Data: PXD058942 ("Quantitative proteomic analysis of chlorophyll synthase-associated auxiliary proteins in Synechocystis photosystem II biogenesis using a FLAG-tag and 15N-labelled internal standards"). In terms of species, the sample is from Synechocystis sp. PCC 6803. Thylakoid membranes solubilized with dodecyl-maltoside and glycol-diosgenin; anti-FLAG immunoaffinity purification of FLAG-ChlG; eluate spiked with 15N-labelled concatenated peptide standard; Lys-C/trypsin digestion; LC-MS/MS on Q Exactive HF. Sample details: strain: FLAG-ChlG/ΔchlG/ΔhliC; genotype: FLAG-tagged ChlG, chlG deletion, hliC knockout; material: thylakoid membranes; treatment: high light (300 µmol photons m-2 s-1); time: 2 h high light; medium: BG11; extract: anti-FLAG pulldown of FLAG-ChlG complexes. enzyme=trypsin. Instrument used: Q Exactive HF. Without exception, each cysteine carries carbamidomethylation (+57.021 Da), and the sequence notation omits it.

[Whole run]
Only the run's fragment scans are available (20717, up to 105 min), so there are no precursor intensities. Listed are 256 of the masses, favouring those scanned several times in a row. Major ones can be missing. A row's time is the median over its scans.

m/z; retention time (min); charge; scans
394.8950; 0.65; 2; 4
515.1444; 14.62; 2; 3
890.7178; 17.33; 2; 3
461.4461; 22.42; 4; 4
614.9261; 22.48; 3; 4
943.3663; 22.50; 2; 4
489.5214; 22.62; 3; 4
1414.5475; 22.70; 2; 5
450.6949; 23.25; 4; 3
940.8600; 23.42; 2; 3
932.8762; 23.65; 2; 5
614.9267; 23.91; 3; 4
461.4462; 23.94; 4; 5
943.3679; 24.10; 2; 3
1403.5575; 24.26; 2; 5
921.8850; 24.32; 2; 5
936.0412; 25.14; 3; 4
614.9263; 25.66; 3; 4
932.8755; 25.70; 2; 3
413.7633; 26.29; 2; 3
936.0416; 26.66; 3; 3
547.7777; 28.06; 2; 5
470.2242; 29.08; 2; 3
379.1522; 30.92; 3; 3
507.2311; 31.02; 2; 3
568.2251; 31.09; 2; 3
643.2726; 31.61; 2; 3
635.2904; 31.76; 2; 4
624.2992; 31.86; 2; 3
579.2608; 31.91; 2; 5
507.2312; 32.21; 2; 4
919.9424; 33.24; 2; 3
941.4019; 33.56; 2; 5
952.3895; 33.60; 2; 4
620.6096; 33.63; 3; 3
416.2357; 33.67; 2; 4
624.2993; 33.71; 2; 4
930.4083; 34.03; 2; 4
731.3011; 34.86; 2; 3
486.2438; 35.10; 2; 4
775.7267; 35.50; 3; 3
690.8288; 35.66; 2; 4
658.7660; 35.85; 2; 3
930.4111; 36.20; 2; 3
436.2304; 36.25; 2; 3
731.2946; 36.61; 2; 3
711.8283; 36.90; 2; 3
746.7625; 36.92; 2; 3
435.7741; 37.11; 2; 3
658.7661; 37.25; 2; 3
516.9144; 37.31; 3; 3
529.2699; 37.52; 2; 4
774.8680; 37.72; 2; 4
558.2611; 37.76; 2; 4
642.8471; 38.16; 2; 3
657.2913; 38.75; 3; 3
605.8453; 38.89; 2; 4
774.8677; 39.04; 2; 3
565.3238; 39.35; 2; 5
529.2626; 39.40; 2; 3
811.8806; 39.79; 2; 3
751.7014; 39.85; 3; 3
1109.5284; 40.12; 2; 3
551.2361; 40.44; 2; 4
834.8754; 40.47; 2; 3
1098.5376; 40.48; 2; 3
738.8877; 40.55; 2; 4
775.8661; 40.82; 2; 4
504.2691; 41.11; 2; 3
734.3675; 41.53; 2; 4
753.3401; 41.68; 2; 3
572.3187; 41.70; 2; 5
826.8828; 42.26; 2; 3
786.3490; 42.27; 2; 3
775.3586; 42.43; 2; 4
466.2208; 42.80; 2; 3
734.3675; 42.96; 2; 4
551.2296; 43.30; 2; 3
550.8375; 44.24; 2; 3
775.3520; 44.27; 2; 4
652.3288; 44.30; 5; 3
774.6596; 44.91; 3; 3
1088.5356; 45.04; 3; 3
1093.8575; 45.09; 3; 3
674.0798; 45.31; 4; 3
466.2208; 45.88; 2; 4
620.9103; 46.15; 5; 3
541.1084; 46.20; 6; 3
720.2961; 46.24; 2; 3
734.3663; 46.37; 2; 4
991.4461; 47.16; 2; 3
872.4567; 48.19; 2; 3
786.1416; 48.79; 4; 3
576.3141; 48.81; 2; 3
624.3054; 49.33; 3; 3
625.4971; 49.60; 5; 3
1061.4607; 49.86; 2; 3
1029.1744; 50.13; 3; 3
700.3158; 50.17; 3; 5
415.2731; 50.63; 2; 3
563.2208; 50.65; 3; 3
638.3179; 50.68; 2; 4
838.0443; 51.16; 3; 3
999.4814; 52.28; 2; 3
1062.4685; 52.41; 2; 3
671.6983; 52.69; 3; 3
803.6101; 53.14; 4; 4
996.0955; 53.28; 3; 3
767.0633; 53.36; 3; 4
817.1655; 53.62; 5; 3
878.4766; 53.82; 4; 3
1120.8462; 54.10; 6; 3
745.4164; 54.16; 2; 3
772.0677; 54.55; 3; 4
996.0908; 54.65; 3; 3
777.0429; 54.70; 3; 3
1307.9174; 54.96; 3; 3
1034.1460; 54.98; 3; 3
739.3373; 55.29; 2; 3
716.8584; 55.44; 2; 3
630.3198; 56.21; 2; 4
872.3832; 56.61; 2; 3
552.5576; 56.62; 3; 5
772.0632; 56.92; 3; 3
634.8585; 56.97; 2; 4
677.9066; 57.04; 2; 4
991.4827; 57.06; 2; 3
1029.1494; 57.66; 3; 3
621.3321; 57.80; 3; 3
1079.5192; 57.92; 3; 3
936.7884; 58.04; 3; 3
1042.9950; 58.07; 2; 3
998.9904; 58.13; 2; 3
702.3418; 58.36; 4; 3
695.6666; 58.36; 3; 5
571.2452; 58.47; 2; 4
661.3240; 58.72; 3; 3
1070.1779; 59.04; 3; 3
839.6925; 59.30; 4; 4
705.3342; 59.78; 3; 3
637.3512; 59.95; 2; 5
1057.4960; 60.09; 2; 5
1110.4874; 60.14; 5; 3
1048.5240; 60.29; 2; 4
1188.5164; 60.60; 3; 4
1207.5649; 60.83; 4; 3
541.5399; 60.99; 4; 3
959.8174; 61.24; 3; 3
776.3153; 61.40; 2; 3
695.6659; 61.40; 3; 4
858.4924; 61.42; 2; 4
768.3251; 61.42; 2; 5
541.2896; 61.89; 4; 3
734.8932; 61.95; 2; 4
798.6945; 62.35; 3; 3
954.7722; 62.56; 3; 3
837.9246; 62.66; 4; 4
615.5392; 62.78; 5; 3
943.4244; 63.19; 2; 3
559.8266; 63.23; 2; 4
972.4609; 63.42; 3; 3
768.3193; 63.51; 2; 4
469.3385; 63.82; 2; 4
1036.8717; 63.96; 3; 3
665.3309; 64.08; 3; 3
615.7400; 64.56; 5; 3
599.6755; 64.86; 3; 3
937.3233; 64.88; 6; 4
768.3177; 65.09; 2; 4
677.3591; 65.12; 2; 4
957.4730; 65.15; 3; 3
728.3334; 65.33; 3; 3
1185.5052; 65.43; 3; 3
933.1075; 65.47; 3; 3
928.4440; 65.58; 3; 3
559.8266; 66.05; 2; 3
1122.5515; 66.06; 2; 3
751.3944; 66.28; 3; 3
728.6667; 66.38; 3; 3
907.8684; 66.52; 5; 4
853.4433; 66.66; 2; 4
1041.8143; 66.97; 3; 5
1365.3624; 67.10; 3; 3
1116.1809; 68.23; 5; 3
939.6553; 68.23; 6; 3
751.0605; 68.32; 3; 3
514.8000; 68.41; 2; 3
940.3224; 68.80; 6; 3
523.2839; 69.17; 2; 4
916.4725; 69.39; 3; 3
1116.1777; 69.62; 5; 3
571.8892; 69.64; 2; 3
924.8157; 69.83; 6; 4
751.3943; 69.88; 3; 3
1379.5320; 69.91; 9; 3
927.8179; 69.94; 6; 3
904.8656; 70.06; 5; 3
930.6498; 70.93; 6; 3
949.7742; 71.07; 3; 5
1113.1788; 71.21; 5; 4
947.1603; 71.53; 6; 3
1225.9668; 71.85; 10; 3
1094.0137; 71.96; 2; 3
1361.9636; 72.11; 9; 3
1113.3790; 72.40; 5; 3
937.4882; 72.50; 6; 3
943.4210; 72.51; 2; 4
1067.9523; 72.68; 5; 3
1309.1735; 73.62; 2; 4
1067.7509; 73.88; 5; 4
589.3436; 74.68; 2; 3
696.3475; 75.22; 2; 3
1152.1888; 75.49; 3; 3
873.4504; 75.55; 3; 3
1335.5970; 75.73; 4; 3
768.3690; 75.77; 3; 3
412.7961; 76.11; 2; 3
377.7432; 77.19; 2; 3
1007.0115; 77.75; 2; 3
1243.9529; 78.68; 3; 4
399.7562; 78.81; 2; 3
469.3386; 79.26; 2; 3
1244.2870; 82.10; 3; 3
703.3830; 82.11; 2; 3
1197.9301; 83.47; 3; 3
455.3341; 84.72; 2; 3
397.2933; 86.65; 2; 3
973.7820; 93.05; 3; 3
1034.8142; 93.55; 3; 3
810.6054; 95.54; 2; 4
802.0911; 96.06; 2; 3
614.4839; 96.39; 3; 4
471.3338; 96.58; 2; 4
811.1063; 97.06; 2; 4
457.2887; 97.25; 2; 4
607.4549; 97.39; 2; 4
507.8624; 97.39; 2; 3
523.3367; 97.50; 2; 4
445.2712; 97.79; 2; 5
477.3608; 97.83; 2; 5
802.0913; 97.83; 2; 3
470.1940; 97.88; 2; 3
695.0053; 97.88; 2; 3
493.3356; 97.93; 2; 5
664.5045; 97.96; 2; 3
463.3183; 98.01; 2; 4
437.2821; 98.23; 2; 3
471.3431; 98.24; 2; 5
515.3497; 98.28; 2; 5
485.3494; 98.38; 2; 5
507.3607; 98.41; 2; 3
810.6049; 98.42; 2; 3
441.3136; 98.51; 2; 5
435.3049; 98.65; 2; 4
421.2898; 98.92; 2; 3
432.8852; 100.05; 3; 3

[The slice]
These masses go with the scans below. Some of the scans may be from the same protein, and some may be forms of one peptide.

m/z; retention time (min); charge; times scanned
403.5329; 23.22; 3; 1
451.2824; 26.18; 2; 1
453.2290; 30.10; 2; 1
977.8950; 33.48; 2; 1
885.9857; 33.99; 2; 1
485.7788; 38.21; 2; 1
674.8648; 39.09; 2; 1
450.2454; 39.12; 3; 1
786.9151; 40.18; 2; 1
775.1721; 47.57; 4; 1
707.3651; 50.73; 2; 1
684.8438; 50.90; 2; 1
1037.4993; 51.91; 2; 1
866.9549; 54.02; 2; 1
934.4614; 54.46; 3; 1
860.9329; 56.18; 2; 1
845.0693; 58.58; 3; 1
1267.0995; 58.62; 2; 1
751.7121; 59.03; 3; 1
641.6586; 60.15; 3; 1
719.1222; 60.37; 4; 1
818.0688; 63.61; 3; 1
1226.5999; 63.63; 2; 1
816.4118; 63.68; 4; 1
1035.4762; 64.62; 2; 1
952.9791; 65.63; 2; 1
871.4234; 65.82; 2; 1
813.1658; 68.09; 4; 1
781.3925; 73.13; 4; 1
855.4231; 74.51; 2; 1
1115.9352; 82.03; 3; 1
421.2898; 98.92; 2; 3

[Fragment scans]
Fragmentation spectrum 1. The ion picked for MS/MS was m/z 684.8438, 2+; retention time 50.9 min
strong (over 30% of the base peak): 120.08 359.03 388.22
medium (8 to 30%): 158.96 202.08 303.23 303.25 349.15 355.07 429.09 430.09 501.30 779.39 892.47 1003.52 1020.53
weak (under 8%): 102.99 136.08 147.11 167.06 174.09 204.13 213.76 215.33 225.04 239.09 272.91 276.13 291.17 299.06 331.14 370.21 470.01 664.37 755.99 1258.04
Best hit: NSFQLDYLPSGK - very high, 99%
From: UDP-glucose 4-epimerase (slr1540, P73424)
Fragment ions: {"y1": 147.11, "y2": 204.13, "y3": 291.17, "y4": 388.22, "y5": 501.30, "y6": 664.37, "y7": 779.39, "y8": 892.47, "y9": 1020.53, "b2": 202.08, "b3": 349.15, "y4-H2O": 370.21, "y9-NH3": 1003.52, "b3-H2O": 331.14, "a2": 174.09, "int. FQ": 276.13, "immonium F": 120.08, "immonium Y": 136.08}

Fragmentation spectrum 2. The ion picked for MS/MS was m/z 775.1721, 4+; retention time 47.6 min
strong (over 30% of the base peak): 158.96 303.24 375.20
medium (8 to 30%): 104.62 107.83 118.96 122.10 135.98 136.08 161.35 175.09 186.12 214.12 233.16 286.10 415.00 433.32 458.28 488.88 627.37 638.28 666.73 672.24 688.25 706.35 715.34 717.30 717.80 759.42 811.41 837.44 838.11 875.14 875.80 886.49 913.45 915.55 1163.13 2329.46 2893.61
Best hit: IFNVLGEPVDNKGPVPAGETFPIHRPAPK as its M+1 isotope - low, 60%
From: ATP synthase subunit beta (atpD, P26527), if the peptide is right
Fragment ions: {"y8": 915.55, "y8^2+": 458.28, "y14^2+": 759.42, "y24^3+": 837.44, "y25^3+": 875.14, "b3": 375.20, "a2": 233.16}

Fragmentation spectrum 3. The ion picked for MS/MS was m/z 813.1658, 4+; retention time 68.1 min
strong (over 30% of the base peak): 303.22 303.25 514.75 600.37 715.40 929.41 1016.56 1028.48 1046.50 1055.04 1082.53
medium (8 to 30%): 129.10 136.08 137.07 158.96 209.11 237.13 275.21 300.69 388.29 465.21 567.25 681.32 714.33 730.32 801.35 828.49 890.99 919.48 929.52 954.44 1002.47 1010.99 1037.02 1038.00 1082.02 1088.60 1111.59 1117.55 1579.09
Best hit: SNDHIYAQVIDDVAQHTLAAASTLDPDLKK - very high, 99%
From: Large ribosomal subunit protein uL18 (rplR, P73305)
Fragment ions: {"y2": 275.21, "y3": 388.29, "y5": 600.37, "y5^2+": 300.69, "y6": 715.40, "y7": 828.49, "y8": 929.52, "y9": 1016.56, "y20^2+": 1055.04, "y21^2+": 1111.59, "b5": 567.25, "b6": 730.32, "b7": 801.35, "b8": 929.41, "b8^2+": 465.21, "b9": 1028.48, "b9^2+": 514.75, "b17^2+": 954.44, "b18^2+": 1010.99, "b19^2+": 1046.50, "b20^2+": 1082.02, "b21^2+": 1117.55, "y1-H2O": 129.10, "b18-NH3^2+": 1002.47, "b19-NH3^2+": 1038.00, "immonium Y": 136.08, "b20^2+ M+1": 1082.53}

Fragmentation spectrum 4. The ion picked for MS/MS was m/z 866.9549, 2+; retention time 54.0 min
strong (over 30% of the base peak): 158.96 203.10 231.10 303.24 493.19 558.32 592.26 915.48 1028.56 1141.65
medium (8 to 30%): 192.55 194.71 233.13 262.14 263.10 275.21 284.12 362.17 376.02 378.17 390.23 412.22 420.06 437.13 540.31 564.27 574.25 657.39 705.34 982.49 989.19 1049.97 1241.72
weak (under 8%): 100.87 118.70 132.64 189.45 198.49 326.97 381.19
Best hit: TEFDVILEEVPADKK - very high, 99%
From: Large ribosomal subunit protein bL12 (rplL, P23349)
Fragment ions: {"y2": 275.21, "y3": 390.23, "y5": 558.32, "y6": 657.39, "y8": 915.48, "y9": 1028.56, "y10": 1141.65, "b2": 231.10, "b3": 378.17, "b4": 493.19, "b5": 592.26, "b6": 705.34, "y5-H2O": 540.31, "b5-H2O": 574.25, "a2": 203.10, "a5": 564.27, "int. FD": 263.10, "int. PAD": 284.12, "int. FDV": 362.17, "int. PADK": 412.22}

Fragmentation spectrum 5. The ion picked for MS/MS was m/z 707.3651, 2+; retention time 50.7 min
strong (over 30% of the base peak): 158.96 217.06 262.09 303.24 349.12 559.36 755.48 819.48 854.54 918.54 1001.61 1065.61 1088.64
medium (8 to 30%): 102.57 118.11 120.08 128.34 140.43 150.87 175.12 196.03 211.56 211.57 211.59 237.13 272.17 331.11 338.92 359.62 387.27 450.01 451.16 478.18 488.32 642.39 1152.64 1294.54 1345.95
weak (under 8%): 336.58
Best hit: M[+15.9949]NSFVLM[+15.9949]ATVIR - very high, 99%
From: Thylakoid-associated single-stranded DNA-binding protein slr1034 (slr1034, P73145)
Fragment ions: {"y1": 175.12, "y3": 387.27, "y4": 488.32, "y5": 559.36, "y7": 819.48, "y8": 918.54, "y9": 1065.61, "y10": 1152.64, "b2": 262.09, "b3": 349.12, "y6-CH4SO": 642.39, "y7-CH4SO": 755.48, "y8-CH4SO": 854.54, "y9-CH4SO": 1001.61, "y10-CH4SO": 1088.64, "b3-H2O": 331.11, "b4-H2O": 478.18, "immonium F": 120.08}

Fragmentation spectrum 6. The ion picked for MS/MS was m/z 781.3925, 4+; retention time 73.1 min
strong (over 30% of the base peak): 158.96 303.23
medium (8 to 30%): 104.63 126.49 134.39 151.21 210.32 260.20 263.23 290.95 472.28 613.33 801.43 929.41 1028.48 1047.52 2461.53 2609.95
Best hit: SNDHIYAQVIDDVAQHTLAAASTLDPDLK as its M+1 isotope - low, 60%
From: Large ribosomal subunit protein uL18 (rplR, P73305), if the peptide is right
Fragment ions: {"y2": 260.20, "y4": 472.28, "y7": 801.43, "b8": 929.41, "b9": 1028.48}

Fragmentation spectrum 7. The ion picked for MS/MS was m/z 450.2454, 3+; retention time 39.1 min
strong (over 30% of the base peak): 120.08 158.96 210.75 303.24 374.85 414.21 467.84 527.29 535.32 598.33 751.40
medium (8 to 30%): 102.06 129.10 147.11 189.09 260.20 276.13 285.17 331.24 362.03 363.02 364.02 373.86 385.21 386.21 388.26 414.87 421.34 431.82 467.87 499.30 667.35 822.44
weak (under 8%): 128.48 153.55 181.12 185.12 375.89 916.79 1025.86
Best hit: RQELASEFGALK - very high, 99%
From: Slr0483 protein (slr0483, Q55176)
Fragment ions: {"y1": 147.11, "y2": 260.20, "y3": 331.24, "y4": 388.26, "y5": 535.32, "y7": 751.40, "y8": 822.44, "b2": 285.17, "b3": 414.21, "b4": 527.29, "b5": 598.33, "y1-H2O": 129.10, "b6-H2O": 667.35, "a3": 386.21, "a4": 499.30, "int. FGA": 276.13, "immonium E": 102.06, "immonium F": 120.08}

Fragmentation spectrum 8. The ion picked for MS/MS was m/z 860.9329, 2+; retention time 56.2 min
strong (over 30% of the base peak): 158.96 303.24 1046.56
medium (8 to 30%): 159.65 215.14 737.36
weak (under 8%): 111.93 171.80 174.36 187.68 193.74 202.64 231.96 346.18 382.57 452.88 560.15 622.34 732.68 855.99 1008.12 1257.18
Best hit: ELSDTQPLVDLYNGR as its M+1 isotope - high, 90%
From: UDP-glucose 4-epimerase (slr1540, P73424)
Fragment ions: {"y3": 346.18, "y5": 622.34, "y6": 737.36, "y9": 1046.56, "a2": 215.14}

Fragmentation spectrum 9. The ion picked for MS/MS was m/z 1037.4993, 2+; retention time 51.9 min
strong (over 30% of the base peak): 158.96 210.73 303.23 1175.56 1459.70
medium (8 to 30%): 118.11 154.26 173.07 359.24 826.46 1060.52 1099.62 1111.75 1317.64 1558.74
Best hit: LDTEGVGNLDSEENIELAR - low, 60%
From: Thylakoid membrane protein ssl2009 (ssl2009, P72752), if the peptide is right
Fragment ions: {"y3": 359.24, "y9": 1060.52, "y10": 1175.56, "y13": 1459.70}

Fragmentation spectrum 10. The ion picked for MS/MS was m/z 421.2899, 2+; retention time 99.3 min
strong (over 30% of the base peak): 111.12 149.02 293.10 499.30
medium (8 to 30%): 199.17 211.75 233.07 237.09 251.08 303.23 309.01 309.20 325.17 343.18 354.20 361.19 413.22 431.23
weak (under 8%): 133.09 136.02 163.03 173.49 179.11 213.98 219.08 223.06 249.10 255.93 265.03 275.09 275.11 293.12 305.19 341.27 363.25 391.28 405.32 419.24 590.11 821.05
Best hit: no confident match

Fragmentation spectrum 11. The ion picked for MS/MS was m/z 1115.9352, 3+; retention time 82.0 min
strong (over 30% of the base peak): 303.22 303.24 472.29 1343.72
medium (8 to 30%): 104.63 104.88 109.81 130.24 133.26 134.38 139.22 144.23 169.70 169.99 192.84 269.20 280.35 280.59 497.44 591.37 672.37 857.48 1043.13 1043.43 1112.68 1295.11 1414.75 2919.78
Best hit: YILAPAGLQVGM[+15.9949]TVIAGEEAPFEIGNTLPLSR as its M+2 isotope - low, 60%
From: Large ribosomal subunit protein uL2 (rplB, P73317), if the peptide is right
Fragment ions: {"y4": 472.29, "y8": 857.48, "y12": 1343.72, "y12^2+": 672.37, "y13": 1414.75}

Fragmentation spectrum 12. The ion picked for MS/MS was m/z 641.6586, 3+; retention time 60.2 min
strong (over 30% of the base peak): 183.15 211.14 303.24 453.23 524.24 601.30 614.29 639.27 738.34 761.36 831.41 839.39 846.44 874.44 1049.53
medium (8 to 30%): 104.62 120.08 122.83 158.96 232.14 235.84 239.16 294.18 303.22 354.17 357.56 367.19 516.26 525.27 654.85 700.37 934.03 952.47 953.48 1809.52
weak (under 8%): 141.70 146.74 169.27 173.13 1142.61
Best hit: GRDGIDFLPLTVDYEGR - very high, 99%
From: Polyribonucleotide nucleotidyltransferase (pnp, P72659)
Fragment ions: {"y2": 232.14, "y4": 524.24, "y5": 639.27, "y6": 738.34, "y7": 839.39, "y8": 952.47, "y9": 1049.53, "y9^2+": 525.27, "b6": 614.29, "b7": 761.36, "b8": 874.44, "y9-H2O^2+": 516.26, "b9-H2O": 953.48, "a8": 846.44, "int. LP-CO": 183.15, "int. LP": 211.14, "immonium F": 120.08}

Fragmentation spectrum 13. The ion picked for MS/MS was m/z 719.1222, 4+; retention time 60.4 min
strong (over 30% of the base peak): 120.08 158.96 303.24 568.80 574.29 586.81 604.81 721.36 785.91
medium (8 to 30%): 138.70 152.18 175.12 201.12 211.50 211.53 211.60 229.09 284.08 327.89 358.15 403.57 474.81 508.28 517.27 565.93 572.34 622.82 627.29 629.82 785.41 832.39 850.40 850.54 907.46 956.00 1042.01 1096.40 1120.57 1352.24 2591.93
Best hit: TVIM[+15.9949]M[+15.9949]ELINNIAIQHGGVSVFGGVGER - high, 90%
From: ATP synthase subunit beta (atpD, P26527)
Fragment ions: {"y1": 175.12, "y5": 517.27, "y6": 574.29, "y7": 721.36, "y9": 907.46, "y12": 1120.57, "y16^2+": 785.41, "y19^2+": 956.00, "b2": 201.12, "b7": 850.40, "b7-H2O": 832.39, "immonium F": 120.08, "y16^2+ M+1": 785.91}

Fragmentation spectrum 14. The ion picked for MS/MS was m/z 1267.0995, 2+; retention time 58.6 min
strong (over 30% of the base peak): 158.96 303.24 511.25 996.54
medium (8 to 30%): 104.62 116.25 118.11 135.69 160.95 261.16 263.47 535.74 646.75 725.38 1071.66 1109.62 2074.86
Best hit: M[+15.9949]TAM[+15.9949]SNASDNAGQLIGTLTLSYNK - low, 60%
From: ATP synthase gamma chain (atpG, P17253), if the peptide is right
Fragment ions: {"y2": 261.16, "y4": 511.25, "y6": 725.38, "y9": 996.54, "y10": 1109.62}

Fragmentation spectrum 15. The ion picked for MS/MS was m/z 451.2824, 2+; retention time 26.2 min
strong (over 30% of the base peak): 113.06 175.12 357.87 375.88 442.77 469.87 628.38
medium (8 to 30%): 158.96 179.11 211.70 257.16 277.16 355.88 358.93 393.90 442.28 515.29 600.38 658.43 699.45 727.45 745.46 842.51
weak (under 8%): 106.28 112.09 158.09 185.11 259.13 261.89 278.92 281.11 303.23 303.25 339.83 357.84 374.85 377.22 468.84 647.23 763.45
Best hit: RSSALIVR - high, 90%
From: Large ribosomal subunit protein uL2 (rplB, P73317)
Fragment ions: {"y1": 175.12, "y6": 658.43, "y7": 745.46, "b5": 515.29, "b6": 628.38, "b7": 727.45, "y1-NH3": 158.09, "y2-NH3": 257.16, "a6": 600.38, "a7": 699.45, "p-H2O^2+": 442.28, "p-NH3^2+": 442.77, "immonium R-NH3": 112.09}

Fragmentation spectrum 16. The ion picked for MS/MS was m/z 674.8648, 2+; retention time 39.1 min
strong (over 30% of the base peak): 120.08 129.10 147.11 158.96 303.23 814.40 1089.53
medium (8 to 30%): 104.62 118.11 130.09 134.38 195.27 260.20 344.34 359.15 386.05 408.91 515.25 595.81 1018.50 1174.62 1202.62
Best hit: RQELASEFGALK - high, 90%
From: Slr0483 protein (slr0483, Q55176)
Fragment ions: {"y1": 147.11, "y2": 260.20, "b7": 814.40, "b9": 1018.50, "b10": 1089.53, "b11": 1202.62, "y1-H2O": 129.10, "y1-NH3": 130.09, "y11-H2O": 1174.62, "immonium F": 120.08}

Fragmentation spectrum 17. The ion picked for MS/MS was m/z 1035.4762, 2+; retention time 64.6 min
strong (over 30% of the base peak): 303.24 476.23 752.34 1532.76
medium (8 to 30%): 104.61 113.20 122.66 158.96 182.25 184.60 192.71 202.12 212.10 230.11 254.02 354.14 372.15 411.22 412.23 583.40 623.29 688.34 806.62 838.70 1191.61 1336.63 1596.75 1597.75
Best hit: ENQTPVCEFLVEFPGM[+15.9949]R as its M+1 isotope - high, 90%
From: Thylakoid-associated single-stranded DNA-binding protein slr1034 (slr1034, P73145)
Fragment ions: {"y4": 476.23, "y5": 623.29, "y6": 752.34, "y13": 1596.75, "b3": 372.15, "y4-CH4SO": 412.23, "y6-CH4SO": 688.34, "y11-CH4SO": 1336.63, "y13-CH4SO": 1532.76, "b3-H2O": 354.14, "y13 M+1": 1597.75}

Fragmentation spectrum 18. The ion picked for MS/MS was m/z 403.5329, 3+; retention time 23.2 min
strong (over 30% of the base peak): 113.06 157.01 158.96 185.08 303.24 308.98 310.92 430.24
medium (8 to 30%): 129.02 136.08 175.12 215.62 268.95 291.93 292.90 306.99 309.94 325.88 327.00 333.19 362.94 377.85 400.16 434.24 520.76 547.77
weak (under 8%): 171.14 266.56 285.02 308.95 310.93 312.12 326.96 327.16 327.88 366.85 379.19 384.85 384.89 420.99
Best hit: NYRPM[+15.9949]TPGTR - high, 90%
From: Large ribosomal subunit protein uL2 (rplB, P73317)
Fragment ions: {"y1": 175.12, "y3": 333.19, "y4": 430.24, "y4^2+": 215.62, "y9^2+": 547.77, "y7-H2O^2+": 379.19, "immonium Y": 136.08}

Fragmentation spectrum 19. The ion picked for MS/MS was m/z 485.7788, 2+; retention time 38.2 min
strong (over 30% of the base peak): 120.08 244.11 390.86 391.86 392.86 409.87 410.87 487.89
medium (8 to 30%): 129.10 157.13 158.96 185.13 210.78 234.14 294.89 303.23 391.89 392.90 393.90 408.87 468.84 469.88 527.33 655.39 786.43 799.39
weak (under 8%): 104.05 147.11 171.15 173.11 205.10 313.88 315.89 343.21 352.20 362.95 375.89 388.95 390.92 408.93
Best hit: AIMQALPAR - high, 90%
From: Polyribonucleotide nucleotidyltransferase (pnp, P72659)
Fragment ions: {"y3": 343.21, "y5": 527.33, "y6": 655.39, "y7": 786.43, "b2": 185.13, "a2": 157.13, "immonium M": 104.05}

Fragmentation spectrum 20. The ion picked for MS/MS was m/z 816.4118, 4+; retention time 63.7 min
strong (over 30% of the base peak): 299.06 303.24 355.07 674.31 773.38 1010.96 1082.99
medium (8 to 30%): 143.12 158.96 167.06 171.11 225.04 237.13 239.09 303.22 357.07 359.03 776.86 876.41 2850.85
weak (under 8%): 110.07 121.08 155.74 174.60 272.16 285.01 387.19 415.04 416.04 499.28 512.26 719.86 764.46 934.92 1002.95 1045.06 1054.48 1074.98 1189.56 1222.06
Best hit: GLTQVLSLATLGSPGDAQDLADDLHPEDEKR as its M+1 isotope - high, 90%
From: Polyribonucleotide nucleotidyltransferase (pnp, P72659)
Fragment ions: {"y2": 303.22, "y6": 773.38, "y6^2+": 387.19, "y8^2+": 512.26, "y13^2+": 776.86, "y15^2+": 876.41, "y18^2+": 1010.96, "y18^3+": 674.31, "y19^2+": 1054.48, "y20^2+": 1082.99, "b2": 171.11, "b3": 272.16, "b5": 499.28, "a2": 143.12, "immonium H": 110.07}

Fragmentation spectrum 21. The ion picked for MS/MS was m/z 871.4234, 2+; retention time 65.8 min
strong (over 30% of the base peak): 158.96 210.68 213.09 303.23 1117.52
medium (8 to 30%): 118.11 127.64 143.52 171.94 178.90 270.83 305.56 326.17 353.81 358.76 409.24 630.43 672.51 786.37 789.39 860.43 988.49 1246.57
Best hit: GLPDLEEQAGEWLER - high, 90%
From: Uncharacterized RNA methyltransferase sll1967 (sll1967, P73374)
Fragment ions: {"y6": 789.39, "y7": 860.43, "y8": 988.49, "y9": 1117.52, "y10": 1246.57, "y13^2+": 786.37, "int. LPD": 326.17}

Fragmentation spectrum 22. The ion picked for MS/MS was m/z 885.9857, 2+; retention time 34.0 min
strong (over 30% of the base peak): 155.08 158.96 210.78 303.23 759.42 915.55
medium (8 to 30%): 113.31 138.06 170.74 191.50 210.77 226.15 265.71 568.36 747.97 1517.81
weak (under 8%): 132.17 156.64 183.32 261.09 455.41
Best hit: GPVPAGETFPIHRPAPK - high, 90%
From: ATP synthase subunit beta (atpD, P26527)
Fragment ions: {"y5": 568.36, "y8": 915.55, "y14": 1517.81, "y14^2+": 759.42, "b2": 155.08, "a3": 226.15}

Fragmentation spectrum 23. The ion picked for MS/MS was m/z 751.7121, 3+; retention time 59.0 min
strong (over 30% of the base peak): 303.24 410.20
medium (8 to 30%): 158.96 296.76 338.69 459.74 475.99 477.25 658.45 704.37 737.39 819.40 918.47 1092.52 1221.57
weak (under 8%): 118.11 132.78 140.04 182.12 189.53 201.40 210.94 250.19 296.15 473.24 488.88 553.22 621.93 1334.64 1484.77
Best hit: none found

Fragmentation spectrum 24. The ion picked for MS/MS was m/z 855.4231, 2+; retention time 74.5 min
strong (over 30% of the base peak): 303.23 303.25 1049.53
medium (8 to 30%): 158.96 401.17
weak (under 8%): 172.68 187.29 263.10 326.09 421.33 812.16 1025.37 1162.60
Best hit: DGIDFLPLTVDYEGR - low, 60%
From: Polyribonucleotide nucleotidyltransferase (pnp, P72659), if the peptide is right
Fragment ions: {"y9": 1049.53, "y10": 1162.60, "b4": 401.17, "int. DF": 263.10}

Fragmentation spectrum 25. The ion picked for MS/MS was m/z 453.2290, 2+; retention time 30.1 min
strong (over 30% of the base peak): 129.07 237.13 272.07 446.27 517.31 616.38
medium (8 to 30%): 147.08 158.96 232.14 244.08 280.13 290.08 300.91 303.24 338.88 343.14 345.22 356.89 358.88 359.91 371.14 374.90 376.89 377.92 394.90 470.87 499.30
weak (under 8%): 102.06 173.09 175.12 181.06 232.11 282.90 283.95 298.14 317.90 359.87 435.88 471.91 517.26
Best hit: ECVATLGR - very high, 99%
From: Large ribosomal subunit protein uL2 (rplB, P73317)
Fragment ions: {"y1": 175.12, "y2": 232.14, "y3": 345.22, "y4": 446.27, "y5": 517.31, "y6": 616.38, "b2": 290.08, "y5-H2O": 499.30, "b2-H2O": 272.07, "b3-H2O": 371.14, "a1": 102.06, "int. AT": 173.09}

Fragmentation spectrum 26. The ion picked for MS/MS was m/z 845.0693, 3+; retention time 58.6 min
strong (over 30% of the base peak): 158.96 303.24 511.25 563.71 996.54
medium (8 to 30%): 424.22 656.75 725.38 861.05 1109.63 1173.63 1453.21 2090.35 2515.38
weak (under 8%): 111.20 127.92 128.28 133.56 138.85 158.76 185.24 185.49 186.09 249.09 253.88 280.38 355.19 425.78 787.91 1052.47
Best hit: M[+15.9949]TAM[+15.9949]SNASDNAGQLIGTLTLSYNK - high, 90%
From: ATP synthase gamma chain (atpG, P17253)
Fragment ions: {"y3": 424.22, "y4": 511.25, "y6": 725.38, "y9": 996.54, "b2": 249.09}

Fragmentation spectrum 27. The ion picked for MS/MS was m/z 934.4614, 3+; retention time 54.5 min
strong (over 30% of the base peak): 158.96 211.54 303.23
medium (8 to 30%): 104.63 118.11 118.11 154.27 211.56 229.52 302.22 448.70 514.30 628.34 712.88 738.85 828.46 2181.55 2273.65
Best hit: DSSAAAEATNALIANQNQTTTVNPELR as its M+1 isotope - low, 55%
From: Slr1270 protein (slr1270, P74182), if the peptide is right
Fragment ions: {"y4": 514.30, "y5": 628.34, "y7": 828.46}

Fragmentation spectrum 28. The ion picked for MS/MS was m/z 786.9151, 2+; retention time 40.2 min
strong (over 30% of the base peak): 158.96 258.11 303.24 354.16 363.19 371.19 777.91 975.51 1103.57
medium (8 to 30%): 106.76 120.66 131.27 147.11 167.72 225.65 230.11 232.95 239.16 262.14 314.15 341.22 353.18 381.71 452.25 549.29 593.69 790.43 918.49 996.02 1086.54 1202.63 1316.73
Best hit: QELVQGQLQSVTDK - very high, 99%
From: Low-affinity Na(+)/H(+) antiporter NhaS1 (nhaS1, P73863)
Fragment ions: {"y1": 147.11, "y2": 262.14, "y3": 363.19, "y5": 549.29, "y7": 790.43, "y8": 918.49, "y9": 975.51, "y10": 1103.57, "y11": 1202.63, "b2": 258.11, "b3": 371.19, "y10-NH3": 1086.54, "b3-H2O": 353.18, "b3-NH3": 354.16, "b4-H2O": 452.25, "a2": 230.11, "p-H2O^2+": 777.91, "int. QGQ": 314.15, "int. LVQ": 341.22}

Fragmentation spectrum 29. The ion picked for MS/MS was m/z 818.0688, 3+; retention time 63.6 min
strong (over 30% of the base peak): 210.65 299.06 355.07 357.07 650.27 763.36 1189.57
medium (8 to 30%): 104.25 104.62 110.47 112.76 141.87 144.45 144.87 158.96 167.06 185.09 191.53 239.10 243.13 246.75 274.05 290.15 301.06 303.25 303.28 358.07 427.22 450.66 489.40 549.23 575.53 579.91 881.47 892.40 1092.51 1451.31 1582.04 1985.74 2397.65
Best hit: LEANLGSFTVTEPSIELTSGDDR as its M+1 isotope - high, 90%
From: Photosystem II extrinsic protein U (psbU, Q55332)
Fragment ions: {"y2": 290.15, "y5": 549.23, "y6": 650.27, "y7": 763.36, "y8": 892.40, "y10": 1092.51, "y11": 1189.57, "b2": 243.13, "int. VTEP": 427.22}

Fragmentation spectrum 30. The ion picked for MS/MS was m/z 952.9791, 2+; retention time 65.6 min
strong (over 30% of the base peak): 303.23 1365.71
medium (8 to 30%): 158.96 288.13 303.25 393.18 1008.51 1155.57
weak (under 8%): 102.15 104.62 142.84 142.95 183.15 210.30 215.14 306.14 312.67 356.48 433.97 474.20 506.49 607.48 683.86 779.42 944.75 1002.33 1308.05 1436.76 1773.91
Best hit: FGTYAPIFTETGVAAFGR - high, 90%
From: Sll0735 protein (sll0735, P74630)
Fragment ions: {"y10": 1008.51, "y11": 1155.57, "y13": 1365.71, "y14": 1436.76, "b3": 306.14, "b3-H2O": 288.13, "int. GTYA": 393.18}

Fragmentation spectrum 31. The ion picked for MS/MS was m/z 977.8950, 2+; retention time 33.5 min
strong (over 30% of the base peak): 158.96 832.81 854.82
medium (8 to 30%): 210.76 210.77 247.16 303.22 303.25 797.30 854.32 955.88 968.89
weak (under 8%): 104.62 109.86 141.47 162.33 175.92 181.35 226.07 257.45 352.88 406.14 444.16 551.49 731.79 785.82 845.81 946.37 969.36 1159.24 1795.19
Best hit: none found

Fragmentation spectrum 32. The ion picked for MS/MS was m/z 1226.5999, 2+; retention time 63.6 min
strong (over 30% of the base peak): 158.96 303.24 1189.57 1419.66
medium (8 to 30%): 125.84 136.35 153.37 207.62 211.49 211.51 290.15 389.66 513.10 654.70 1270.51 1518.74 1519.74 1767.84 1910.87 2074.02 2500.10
Best hit: LEANLGSFTVTEPSIELTSGDDR as its M+1 isotope - low, 60%
From: Photosystem II extrinsic protein U (psbU, Q55332), if the peptide is right
Fragment ions: {"y2": 290.15, "y11": 1189.57, "y13": 1419.66, "y14": 1518.74, "y18": 1910.87, "y14 M+1": 1519.74}

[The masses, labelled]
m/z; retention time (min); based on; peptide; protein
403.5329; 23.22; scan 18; NYRPM[+15.9949]TPGTR; rplB
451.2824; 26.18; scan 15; RSSALIVR; rplB
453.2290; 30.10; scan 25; ECVATLGR; rplB
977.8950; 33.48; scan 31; unknown; -
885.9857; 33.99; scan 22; GPVPAGETFPIHRPAPK; atpD
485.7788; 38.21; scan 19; AIMQALPAR; pnp
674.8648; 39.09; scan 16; RQELASEFGALK; Slr0483 protein (Q55176)
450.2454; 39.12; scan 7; RQELASEFGALK; Slr0483 protein (Q55176)
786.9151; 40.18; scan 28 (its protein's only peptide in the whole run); QELVQGQLQSVTDK; nhaS1 (rests on one peptide)
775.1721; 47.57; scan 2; IFNVLGEPVDNKGPVPAGETFPIHRPAPK as its M+1 isotope (uncertain); atpD, if the peptide is right
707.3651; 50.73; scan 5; M[+15.9949]NSFVLM[+15.9949]ATVIR; slr1034
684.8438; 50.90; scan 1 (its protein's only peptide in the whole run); NSFQLDYLPSGK; UDP-glucose 4-epimerase (P73424) (rests on one peptide)
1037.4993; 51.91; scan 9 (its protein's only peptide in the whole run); LDTEGVGNLDSEENIELAR (uncertain); ssl2009, if the peptide is right (rests on one peptide)
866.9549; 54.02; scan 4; TEFDVILEEVPADKK; rplL
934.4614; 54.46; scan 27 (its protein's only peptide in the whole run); DSSAAAEATNALIANQNQTTTVNPELR as its M+1 isotope (uncertain); Slr1270 protein (P74182), if the peptide is right (rests on one peptide)
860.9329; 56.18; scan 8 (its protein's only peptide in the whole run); ELSDTQPLVDLYNGR as its M+1 isotope; UDP-glucose 4-epimerase (P73424) (rests on one peptide)
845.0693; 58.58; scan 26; M[+15.9949]TAM[+15.9949]SNASDNAGQLIGTLTLSYNK; atpG
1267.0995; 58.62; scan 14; M[+15.9949]TAM[+15.9949]SNASDNAGQLIGTLTLSYNK (uncertain); atpG, if the peptide is right
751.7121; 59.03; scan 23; unknown; -
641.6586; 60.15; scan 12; GRDGIDFLPLTVDYEGR; pnp
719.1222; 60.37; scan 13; TVIM[+15.9949]M[+15.9949]ELINNIAIQHGGVSVFGGVGER; atpD
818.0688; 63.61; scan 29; LEANLGSFTVTEPSIELTSGDDR as its M+1 isotope; psbU
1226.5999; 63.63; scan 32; LEANLGSFTVTEPSIELTSGDDR as its M+1 isotope (uncertain); psbU, if the peptide is right
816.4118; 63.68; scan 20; GLTQVLSLATLGSPGDAQDLADDLHPEDEKR as its M+1 isotope; pnp
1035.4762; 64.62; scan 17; ENQTPVCEFLVEFPGM[+15.9949]R as its M+1 isotope; slr1034
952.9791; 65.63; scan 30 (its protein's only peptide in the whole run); FGTYAPIFTETGVAAFGR; Sll0735 protein (P74630) (rests on one peptide)
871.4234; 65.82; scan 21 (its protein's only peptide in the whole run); GLPDLEEQAGEWLER; sll1967 (rests on one peptide)
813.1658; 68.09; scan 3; SNDHIYAQVIDDVAQHTLAAASTLDPDLKK; rplR
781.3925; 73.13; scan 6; SNDHIYAQVIDDVAQHTLAAASTLDPDLK as its M+1 isotope (uncertain); rplR, if the peptide is right
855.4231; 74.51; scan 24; DGIDFLPLTVDYEGR (uncertain); pnp, if the peptide is right
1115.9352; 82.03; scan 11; YILAPAGLQVGM[+15.9949]TVIAGEEAPFEIGNTLPLSR as its M+2 isotope (uncertain); rplB, if the peptide is right
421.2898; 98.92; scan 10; unknown; -

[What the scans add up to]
- Scans 1 and 8: 2 peptides of UDP-glucose 4-epimerase (slr1540, P73424). These scans cover residues 74-88 and 283-294 of its 311 residues.
- Scans 5 and 17: 2 peptides of Thylakoid-associated single-stranded DNA-binding protein slr1034 (slr1034, P73145). These scans cover residues 1-12 and 21-37 of its 129 residues.
- Scans 12, 19 and 20: 3 peptides of Polyribonucleotide nucleotidyltransferase (pnp, P72659). These scans cover residues 48-64, 356-386 and 533-541 of its 718 residues. Scan 24 may belong here too.
- Scans 13 and 22: 2 peptides of ATP synthase subunit beta (atpD, P26527). These scans cover residues 112-128 and 169-195 of its 483 residues. Scan 2 may belong here too.
- Scans 15, 18 and 25: 3 peptides of Large ribosomal subunit protein uL2 (rplB, P73317). These scans cover residues 5-14, 187-194 and 265-272 of its 276 residues. Scan 11 may belong here too.